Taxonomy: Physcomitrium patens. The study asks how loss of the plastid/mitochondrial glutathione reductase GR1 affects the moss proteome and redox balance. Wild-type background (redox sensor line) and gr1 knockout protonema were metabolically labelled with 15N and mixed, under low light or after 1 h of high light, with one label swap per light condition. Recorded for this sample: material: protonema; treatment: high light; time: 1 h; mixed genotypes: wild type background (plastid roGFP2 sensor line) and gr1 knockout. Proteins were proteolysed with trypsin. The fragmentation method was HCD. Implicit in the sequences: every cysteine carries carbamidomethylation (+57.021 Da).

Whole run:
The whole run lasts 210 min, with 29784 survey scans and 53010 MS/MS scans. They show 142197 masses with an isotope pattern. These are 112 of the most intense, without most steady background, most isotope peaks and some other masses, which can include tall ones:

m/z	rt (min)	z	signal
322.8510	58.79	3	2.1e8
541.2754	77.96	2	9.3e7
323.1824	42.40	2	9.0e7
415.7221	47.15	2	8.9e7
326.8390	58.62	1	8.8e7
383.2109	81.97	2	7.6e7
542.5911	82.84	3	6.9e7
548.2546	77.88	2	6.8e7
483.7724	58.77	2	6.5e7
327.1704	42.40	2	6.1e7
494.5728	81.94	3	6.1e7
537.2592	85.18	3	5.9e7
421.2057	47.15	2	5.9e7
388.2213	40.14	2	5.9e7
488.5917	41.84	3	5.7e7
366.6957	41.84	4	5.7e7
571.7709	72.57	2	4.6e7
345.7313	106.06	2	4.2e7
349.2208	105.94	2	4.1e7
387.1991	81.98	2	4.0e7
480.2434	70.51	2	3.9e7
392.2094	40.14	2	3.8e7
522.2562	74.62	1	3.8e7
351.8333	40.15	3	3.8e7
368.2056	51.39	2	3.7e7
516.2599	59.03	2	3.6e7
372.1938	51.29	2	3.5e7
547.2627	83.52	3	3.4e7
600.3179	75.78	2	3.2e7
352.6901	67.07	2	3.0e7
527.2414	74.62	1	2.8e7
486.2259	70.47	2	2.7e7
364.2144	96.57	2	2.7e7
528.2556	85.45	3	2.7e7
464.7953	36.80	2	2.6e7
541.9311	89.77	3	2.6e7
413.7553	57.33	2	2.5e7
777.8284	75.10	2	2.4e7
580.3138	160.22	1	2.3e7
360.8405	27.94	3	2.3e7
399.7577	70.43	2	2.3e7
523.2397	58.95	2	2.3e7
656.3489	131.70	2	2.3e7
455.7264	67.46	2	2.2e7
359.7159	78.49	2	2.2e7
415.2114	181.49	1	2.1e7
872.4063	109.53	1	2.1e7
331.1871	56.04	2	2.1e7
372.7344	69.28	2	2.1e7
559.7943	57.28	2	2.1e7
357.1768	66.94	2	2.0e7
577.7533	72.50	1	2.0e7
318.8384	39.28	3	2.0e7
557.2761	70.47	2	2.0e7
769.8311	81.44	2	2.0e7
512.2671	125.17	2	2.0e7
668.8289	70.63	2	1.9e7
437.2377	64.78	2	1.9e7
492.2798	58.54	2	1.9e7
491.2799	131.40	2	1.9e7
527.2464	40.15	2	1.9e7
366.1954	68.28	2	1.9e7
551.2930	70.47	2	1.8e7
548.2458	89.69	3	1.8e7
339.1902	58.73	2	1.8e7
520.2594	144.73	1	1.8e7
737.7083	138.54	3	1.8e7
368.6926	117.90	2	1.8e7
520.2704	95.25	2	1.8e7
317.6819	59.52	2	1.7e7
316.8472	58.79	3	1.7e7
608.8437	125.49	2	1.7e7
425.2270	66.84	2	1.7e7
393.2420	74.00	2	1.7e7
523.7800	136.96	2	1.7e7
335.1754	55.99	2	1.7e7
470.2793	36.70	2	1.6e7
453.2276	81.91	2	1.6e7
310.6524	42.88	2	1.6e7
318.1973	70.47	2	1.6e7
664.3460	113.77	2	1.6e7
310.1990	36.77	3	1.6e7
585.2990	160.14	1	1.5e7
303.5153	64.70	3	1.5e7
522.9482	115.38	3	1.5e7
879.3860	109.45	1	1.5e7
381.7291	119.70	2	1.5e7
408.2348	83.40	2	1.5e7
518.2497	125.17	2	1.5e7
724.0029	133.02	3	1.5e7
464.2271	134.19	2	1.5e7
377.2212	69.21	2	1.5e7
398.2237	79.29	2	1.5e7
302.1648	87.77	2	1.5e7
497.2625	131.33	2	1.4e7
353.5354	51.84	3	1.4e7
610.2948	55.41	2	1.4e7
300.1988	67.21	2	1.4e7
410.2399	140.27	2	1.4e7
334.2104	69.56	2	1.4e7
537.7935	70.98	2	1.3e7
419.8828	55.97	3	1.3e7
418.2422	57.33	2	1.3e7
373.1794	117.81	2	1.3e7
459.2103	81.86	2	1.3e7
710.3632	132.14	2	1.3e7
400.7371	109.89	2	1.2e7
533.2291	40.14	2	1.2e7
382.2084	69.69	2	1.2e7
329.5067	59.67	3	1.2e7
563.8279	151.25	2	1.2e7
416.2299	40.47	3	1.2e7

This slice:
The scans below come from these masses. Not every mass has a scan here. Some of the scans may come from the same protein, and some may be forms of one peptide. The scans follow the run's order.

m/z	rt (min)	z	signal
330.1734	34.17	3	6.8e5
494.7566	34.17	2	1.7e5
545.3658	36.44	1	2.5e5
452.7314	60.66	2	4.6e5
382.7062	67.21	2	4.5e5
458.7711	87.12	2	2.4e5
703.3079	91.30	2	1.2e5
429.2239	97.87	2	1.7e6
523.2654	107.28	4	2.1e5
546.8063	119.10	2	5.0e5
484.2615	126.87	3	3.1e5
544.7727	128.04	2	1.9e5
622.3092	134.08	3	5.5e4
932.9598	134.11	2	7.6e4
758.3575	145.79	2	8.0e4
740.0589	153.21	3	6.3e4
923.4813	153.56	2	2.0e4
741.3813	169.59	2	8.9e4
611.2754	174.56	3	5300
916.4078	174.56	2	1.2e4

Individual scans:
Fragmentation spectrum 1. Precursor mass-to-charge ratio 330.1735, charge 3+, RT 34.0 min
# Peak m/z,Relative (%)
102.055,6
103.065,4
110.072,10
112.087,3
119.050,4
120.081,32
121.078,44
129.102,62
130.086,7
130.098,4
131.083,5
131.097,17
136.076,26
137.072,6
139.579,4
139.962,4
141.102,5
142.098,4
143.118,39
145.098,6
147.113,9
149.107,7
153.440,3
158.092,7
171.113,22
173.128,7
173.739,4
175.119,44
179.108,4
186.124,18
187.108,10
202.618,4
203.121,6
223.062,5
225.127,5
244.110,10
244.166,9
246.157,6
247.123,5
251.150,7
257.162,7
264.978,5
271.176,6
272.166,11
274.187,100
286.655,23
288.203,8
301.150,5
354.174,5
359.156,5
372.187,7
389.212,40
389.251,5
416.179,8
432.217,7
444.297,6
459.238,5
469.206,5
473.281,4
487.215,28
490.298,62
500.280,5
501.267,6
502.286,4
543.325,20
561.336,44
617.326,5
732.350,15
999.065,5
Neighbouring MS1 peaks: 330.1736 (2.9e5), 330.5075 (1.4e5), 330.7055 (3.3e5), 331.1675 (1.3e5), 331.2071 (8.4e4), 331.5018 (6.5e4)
Labelled peaks: {"175.119": "y(1)", "274.187": "y(2)", "389.212": "y(3)", "617.326": "y(5)", "732.350": "y(6)", "459.238": "y(8)^2+", "257.162": "b(3)", "372.187": "b(4)", "487.215": "b(5)", "244.110": "b(5)^2+", "158.092": "y(1)-NH3", "120.081": "b(3)-H2O^2+", "354.174": "b(4)-H2O", "469.206": "b(5)-H2O", "301.150": "internal GKD", "359.156": "internal KDD", "416.179": "internal GKDD", "112.087": "immonium R-NH3"}
Rank 1: AGKDDIDVR [99%]

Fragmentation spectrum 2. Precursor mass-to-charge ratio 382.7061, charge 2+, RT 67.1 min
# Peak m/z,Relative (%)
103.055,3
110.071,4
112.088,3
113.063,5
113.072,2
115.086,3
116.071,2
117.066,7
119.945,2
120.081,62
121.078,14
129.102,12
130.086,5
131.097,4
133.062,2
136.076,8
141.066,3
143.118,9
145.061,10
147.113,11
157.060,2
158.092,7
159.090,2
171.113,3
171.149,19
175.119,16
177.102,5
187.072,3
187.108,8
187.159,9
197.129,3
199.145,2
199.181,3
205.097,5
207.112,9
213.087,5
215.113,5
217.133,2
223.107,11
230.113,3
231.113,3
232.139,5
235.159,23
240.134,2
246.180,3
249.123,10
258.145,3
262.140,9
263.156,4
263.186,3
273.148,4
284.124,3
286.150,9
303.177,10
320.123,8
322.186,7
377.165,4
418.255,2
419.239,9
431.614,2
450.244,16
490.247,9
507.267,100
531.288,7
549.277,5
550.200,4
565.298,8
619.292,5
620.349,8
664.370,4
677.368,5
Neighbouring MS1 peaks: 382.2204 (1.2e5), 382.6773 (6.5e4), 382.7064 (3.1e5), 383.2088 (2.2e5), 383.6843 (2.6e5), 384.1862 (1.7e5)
Labelled peaks: {"175.119": "y(1)", "232.139": "y(2)", "303.177": "y(3)", "450.244": "y(4)", "507.267": "y(5)", "620.349": "y(6)", "677.368": "y(7)", "145.061": "b(2)", "258.145": "b(3)", "158.092": "y(1)-NH3", "215.113": "y(2)-NH3", "286.150": "y(3)-NH3", "490.247": "y(5)-NH3", "240.134": "b(3)-H2O", "117.066": "a(2)", "143.118": "internal GI-CO", "171.113": "internal GI", "177.102": "internal GF-CO", "205.097": "internal GF", "112.088": "immonium R-NH3", "120.081": "immonium F"}
Rank 1: SGIGFAGR [99%]

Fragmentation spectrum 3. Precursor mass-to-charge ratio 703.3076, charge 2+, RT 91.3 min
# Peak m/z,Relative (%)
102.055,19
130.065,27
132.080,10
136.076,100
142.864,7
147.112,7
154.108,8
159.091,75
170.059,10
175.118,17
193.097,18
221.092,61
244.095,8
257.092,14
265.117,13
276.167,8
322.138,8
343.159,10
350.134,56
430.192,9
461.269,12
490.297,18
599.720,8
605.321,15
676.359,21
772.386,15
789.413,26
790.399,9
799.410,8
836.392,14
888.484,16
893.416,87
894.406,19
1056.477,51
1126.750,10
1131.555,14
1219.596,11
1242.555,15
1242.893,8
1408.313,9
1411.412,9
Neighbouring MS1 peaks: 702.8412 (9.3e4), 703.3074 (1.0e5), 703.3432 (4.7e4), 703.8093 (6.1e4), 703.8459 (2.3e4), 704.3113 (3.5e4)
Labelled peaks: {"175.118": "y(1)", "276.167": "y(2)", "490.297": "y(4)", "605.321": "y(5)", "676.359": "y(6)", "836.392": "y(7)", "893.416": "y(8)", "1056.477": "y(9)", "1242.555": "y(11)", "221.092": "b(2)", "350.134": "b(3)", "193.097": "a(2)", "322.138": "a(3)", "102.055": "immonium E", "136.076": "immonium Y"}
Rank 1: YGEYGCADLTTR [99%]

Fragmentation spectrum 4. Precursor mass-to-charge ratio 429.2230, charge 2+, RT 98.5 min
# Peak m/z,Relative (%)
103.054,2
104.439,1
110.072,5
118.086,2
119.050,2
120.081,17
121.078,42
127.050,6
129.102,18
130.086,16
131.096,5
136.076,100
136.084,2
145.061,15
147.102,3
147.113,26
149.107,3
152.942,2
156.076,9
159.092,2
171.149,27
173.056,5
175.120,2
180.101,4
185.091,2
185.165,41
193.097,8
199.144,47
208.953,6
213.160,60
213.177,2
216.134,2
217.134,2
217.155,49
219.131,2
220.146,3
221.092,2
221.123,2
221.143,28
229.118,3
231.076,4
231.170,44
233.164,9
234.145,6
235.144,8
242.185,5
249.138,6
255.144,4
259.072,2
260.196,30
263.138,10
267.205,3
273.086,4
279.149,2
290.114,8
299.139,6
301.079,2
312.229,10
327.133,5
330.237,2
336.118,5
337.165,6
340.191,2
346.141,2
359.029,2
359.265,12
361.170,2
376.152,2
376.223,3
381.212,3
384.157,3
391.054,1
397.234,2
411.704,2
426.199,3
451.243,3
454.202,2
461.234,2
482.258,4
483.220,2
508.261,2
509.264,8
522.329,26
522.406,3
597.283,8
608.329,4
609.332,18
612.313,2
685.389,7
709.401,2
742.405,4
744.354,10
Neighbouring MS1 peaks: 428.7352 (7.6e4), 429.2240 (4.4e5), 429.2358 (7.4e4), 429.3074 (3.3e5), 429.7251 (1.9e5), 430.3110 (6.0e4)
Labelled peaks: {"147.113": "y(1)", "260.196": "y(2)", "359.265": "y(3)", "522.329": "y(4)", "685.389": "y(5)", "742.405": "y(6)", "173.056": "b(2)", "336.118": "b(3)", "129.102": "y(1)-H2O", "130.086": "y(1)-NH3", "242.185": "y(2)-H2O", "145.061": "a(2)", "376.223": "internal YVL", "384.157": "internal GYY", "426.199": "internal YYV", "483.220": "internal GYYV", "136.076": "immonium Y"}
Rank 1: DGYYVLK [99%]

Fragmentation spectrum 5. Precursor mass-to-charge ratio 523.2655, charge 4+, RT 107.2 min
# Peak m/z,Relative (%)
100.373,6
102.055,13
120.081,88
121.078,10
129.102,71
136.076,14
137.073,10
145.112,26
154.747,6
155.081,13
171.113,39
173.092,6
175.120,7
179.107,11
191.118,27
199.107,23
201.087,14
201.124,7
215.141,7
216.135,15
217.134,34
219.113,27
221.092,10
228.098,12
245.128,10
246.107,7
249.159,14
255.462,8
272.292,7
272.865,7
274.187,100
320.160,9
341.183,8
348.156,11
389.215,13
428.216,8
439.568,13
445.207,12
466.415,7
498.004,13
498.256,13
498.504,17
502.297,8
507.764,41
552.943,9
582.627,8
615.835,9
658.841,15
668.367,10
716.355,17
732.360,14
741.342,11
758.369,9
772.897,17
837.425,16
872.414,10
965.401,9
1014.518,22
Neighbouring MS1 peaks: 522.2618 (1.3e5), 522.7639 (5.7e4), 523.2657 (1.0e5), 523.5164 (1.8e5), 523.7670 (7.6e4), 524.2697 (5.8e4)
Labelled peaks: {"175.120": "y(1)", "274.187": "y(2)", "389.215": "y(3)", "502.297": "y(4)", "732.360": "y(6)", "1014.518": "y(9)", "507.764": "y(9)^2+", "658.841": "y(12)^2+", "439.568": "y(12)^3+", "716.355": "y(13)^2+", "772.897": "y(14)^2+", "837.425": "y(15)^2+", "498.004": "y(18)^4+", "199.107": "b(2)", "171.113": "a(2)", "155.081": "internal PG", "173.092": "internal AE-CO", "191.118": "internal FA-CO", "201.087": "internal AE", "216.135": "internal SK", "217.134": "internal PF-CO", "219.113": "internal FA", "245.128": "internal PF", "348.156": "internal FAE", "445.207": "internal PFAE", "102.055": "immonium E", "120.081": "immonium F", "498.256": "y(18)^4+ M+1", "498.504": "y(18)^4+ M+2"}
Rank 1: TPFAELDSSKPGKDDIDVR [99%]

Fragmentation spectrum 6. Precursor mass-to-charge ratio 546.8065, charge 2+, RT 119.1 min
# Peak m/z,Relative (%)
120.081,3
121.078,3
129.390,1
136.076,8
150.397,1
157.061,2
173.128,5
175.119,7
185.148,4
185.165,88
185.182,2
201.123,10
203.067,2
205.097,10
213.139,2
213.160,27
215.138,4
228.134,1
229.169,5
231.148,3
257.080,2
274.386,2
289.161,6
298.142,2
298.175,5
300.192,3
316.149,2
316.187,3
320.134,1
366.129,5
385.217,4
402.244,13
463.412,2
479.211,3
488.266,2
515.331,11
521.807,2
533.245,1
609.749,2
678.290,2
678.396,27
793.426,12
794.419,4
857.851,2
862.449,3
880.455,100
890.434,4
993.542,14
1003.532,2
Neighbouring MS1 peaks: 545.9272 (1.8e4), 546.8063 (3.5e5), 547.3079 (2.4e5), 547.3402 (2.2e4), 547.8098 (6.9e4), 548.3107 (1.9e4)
Labelled peaks: {"175.119": "y(1)", "289.161": "y(2)", "402.244": "y(3)", "515.331": "y(4)", "678.396": "y(5)", "793.426": "y(6)", "880.455": "y(7)", "993.542": "y(8)", "213.160": "b(2)", "300.192": "b(3)", "385.217": "y(3)-NH3", "862.449": "y(7)-H2O", "488.266": "y(8)-H2O^2+", "185.165": "a(2)", "173.128": "internal LS-CO", "201.123": "internal LS", "203.067": "internal SD", "228.134": "internal IN", "298.142": "internal LSD-H2O", "316.149": "internal LSD", "366.129": "internal SDY", "479.211": "internal LSDY", "136.076": "immonium Y"}
Rank 1: VLSDYIINR [99%]

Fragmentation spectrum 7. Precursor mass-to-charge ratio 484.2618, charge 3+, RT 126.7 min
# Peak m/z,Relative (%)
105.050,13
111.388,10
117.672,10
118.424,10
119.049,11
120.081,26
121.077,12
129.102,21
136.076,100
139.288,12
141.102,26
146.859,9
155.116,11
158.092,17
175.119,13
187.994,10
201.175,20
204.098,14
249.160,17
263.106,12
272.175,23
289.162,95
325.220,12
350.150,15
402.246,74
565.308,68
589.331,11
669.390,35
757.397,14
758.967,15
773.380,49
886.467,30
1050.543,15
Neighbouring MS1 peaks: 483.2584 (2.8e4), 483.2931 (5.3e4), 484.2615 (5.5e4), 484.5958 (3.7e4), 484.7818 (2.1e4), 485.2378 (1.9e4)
Labelled peaks: {"175.119": "y(1)", "289.162": "y(3)", "402.246": "y(4)", "565.308": "y(5)", "325.220": "b(3)", "773.380": "b(7)", "886.467": "b(8)", "158.092": "y(1)-NH3", "120.081": "immonium F", "136.076": "immonium Y"}
Rank 1: KPVEGFDIYLGGR [99%]

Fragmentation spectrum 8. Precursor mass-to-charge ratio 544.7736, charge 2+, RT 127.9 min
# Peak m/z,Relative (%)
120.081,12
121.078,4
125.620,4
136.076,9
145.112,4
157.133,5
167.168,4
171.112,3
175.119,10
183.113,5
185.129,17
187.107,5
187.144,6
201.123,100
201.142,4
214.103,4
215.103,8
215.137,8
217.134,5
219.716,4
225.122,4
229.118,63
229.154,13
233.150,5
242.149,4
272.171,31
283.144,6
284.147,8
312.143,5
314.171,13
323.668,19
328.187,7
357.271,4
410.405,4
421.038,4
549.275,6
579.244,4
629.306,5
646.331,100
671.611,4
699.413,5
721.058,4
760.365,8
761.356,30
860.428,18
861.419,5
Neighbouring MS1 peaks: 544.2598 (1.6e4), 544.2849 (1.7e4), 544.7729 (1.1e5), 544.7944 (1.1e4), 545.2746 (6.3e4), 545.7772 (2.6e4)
Labelled peaks: {"175.119": "y(1)", "549.275": "y(4)", "646.331": "y(5)", "323.668": "y(5)^2+", "761.356": "y(6)", "860.428": "y(7)", "229.118": "b(2)", "328.187": "b(3)", "629.306": "y(5)-NH3", "201.123": "a(2)", "187.107": "internal VD-CO", "215.103": "internal VD"}
Rank 1: DLVDPSWTR [99%]

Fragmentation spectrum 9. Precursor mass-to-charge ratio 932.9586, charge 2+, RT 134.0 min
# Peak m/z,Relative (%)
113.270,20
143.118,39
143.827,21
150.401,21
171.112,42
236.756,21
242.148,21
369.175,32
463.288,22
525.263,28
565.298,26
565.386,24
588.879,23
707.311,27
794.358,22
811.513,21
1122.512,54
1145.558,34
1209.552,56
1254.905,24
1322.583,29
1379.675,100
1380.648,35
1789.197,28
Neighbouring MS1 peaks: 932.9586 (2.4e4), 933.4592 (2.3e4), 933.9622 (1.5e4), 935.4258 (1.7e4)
Labelled peaks: {"707.311": "y(6)", "794.358": "y(7)", "1122.512": "y(10)", "1209.552": "y(11)", "1379.675": "y(13)", "171.112": "b(2)", "1145.558": "y(11)-CH4SO", "369.175": "b(4)-H2O", "525.263": "b(6)-H2O", "143.118": "a(2)", "242.148": "internal LQ"}
Rank 1: GLESVGLSSLQSGM[Oxidation]DNVR [90%]

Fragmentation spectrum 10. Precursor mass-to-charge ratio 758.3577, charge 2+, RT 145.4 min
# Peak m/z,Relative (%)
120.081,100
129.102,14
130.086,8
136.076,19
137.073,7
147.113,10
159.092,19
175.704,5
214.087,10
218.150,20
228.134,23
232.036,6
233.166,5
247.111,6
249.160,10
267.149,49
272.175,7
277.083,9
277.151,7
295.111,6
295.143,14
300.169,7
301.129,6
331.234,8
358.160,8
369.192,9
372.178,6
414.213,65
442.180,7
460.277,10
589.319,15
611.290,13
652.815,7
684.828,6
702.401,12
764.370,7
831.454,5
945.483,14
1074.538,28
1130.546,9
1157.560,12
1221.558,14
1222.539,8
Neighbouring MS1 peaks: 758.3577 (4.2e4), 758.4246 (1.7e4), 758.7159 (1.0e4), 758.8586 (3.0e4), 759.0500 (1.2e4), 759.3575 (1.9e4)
Labelled peaks: {"147.113": "y(1)", "218.150": "y(2)", "331.234": "y(3)", "460.277": "y(4)", "589.319": "y(5)", "702.401": "y(6)", "831.454": "y(7)", "945.483": "y(8)", "1074.538": "y(9)", "1221.558": "y(10)", "611.290": "y(10)^2+", "684.828": "y(11)^2+", "295.143": "b(2)", "442.180": "b(3)", "129.102": "y(1)-H2O", "130.086": "y(1)-NH3", "267.149": "a(2)", "277.083": "internal M[Oxidation]E", "295.111": "internal FM[Oxidation]", "372.178": "internal EIE", "120.081": "immonium F"}
Rank 1: FFM[Oxidation]ENEIEELAK [99%]

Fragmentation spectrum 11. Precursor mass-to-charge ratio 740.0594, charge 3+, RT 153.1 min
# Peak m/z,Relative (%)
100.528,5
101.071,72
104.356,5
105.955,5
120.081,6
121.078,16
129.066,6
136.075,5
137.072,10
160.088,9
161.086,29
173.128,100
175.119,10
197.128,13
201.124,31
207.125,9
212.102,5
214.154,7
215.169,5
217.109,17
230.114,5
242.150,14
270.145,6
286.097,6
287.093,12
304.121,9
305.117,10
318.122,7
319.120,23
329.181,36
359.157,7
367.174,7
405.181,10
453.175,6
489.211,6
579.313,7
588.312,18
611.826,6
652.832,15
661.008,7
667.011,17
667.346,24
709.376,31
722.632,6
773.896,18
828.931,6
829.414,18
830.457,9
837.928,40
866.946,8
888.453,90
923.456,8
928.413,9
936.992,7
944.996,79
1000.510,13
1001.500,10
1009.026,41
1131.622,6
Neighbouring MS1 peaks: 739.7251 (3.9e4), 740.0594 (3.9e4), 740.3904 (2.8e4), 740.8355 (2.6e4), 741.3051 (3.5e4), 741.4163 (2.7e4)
Labelled peaks: {"175.119": "y(1)", "588.312": "y(10)^2+", "652.832": "y(11)^2+", "709.376": "y(12)^2+", "773.896": "y(13)^2+", "837.928": "y(14)^2+", "888.453": "y(15)^2+", "944.996": "y(16)^2+", "1009.026": "y(17)^2+", "201.124": "b(2)", "329.181": "b(3)", "579.313": "y(10)-H2O^2+", "828.931": "y(14)-H2O^2+", "829.414": "y(14)-NH3^2+", "1000.510": "y(17)-NH3^2+", "173.128": "a(2)", "212.102": "internal TQ-H2O", "214.154": "internal LQ-CO", "230.114": "internal TQ", "242.150": "internal LQ", "359.157": "internal TQE", "101.071": "immonium Q"}
Rank 1: SLQLTQELEATMETTRPIR with an M+1 precursor [99%]

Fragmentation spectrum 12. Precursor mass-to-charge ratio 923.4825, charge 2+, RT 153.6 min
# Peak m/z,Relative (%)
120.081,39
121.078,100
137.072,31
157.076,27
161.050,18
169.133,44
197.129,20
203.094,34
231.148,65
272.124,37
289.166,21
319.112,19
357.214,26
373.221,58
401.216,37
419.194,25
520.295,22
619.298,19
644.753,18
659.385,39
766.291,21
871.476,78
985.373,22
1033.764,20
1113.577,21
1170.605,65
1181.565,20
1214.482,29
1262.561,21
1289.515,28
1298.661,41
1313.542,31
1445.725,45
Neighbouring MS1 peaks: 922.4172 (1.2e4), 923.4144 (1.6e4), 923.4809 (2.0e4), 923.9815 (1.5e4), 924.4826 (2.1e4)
Labelled peaks: {"659.385": "y(7)", "871.476": "y(9)", "1113.577": "y(11)", "1170.605": "y(12)", "1298.661": "y(13)", "1445.725": "y(14)", "401.216": "b(4)", "373.221": "a(4)", "120.081": "immonium F"}
Rank 1: FGPVFQGELPDGTGVAVR [90%]

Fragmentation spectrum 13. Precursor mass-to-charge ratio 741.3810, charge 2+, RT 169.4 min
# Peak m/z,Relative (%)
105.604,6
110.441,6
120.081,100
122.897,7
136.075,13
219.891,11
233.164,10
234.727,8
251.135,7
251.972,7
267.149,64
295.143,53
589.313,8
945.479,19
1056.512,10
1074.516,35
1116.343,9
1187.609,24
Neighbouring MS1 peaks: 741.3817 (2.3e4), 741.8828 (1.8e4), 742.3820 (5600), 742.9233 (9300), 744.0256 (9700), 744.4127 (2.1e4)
Labelled peaks: {"589.313": "y(5)", "945.479": "y(8)", "1074.516": "y(9)", "1187.609": "y(10)", "295.143": "b(2)", "1056.512": "y(9)-H2O", "267.149": "a(2)", "120.081": "immonium F"}
Rank 1: FFIENEIEELAK [90%]

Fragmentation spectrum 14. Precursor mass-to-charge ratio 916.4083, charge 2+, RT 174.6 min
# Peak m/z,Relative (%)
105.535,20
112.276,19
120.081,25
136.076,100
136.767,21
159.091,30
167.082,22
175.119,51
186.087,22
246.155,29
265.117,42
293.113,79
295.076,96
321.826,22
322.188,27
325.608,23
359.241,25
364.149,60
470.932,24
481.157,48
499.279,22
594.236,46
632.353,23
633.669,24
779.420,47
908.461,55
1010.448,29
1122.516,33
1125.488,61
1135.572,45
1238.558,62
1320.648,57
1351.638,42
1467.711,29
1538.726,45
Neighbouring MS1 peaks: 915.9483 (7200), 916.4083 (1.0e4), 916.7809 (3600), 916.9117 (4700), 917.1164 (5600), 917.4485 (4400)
Labelled peaks: {"175.119": "y(1)", "322.188": "y(2)", "1010.448": "y(8)", "1125.488": "y(9)", "1238.558": "y(10)", "1351.638": "y(11)", "295.076": "b(2)", "481.157": "b(3)", "594.236": "b(4)", "120.081": "immonium F", "159.091": "immonium W"}
Rank 1: M[Oxidation]M[Oxidation]WLIDEMGIEEFR [99%]

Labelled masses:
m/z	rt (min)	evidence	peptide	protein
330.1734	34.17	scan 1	AGKDDIDVR	Nii1;2
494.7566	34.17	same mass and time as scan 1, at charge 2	AGKDDIDVR	Nii1;2
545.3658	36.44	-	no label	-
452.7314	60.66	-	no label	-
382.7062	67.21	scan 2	SGIGFAGR	Uncharacterized protein (A9TY07)
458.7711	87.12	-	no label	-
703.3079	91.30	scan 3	YGEYGCADLTTR	Nii1;2
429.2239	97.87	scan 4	DGYYVLK	Nii1;2
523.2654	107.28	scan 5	TPFAELDSSKPGKDDIDVR	a variant or close relative of Nii1;2
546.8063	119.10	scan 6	VLSDYIINR	Nii1;2
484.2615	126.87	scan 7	KPVEGFDIYLGGR	Nii1;2
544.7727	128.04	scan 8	DLVDPSWTR	Nii1;2
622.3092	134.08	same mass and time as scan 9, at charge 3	GLESVGLSSLQSGM[Oxidation]DNVR	Nii1;2
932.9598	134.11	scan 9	GLESVGLSSLQSGM[Oxidation]DNVR	Nii1;2
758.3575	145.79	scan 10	FFM[Oxidation]ENEIEELAK	Nii1;2
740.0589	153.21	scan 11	SLQLTQELEATMETTRPIR with an M+1 precursor	Nii1;2
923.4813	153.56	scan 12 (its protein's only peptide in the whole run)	FGPVFQGELPDGTGVAVR	Protein kinase domain-containing protein (A0A2K1L7Q7) (rests on one peptide)
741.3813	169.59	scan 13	FFIENEIEELAK	a variant or close relative of Nii1;2
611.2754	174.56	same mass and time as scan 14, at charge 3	M[Oxidation]M[Oxidation]WLIDEMGIEEFR	Nii1;2
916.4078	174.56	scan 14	M[Oxidation]M[Oxidation]WLIDEMGIEEFR	Nii1;2

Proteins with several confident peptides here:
- Scans 1, 3, 4, 5, 6, 7, 8, 9, 10, 11, 13 and 14: 12 peptides of Ferredoxin--nitrite reductase, chloroplastic (Nii1;2, Q4LEX0) or of its close relatives.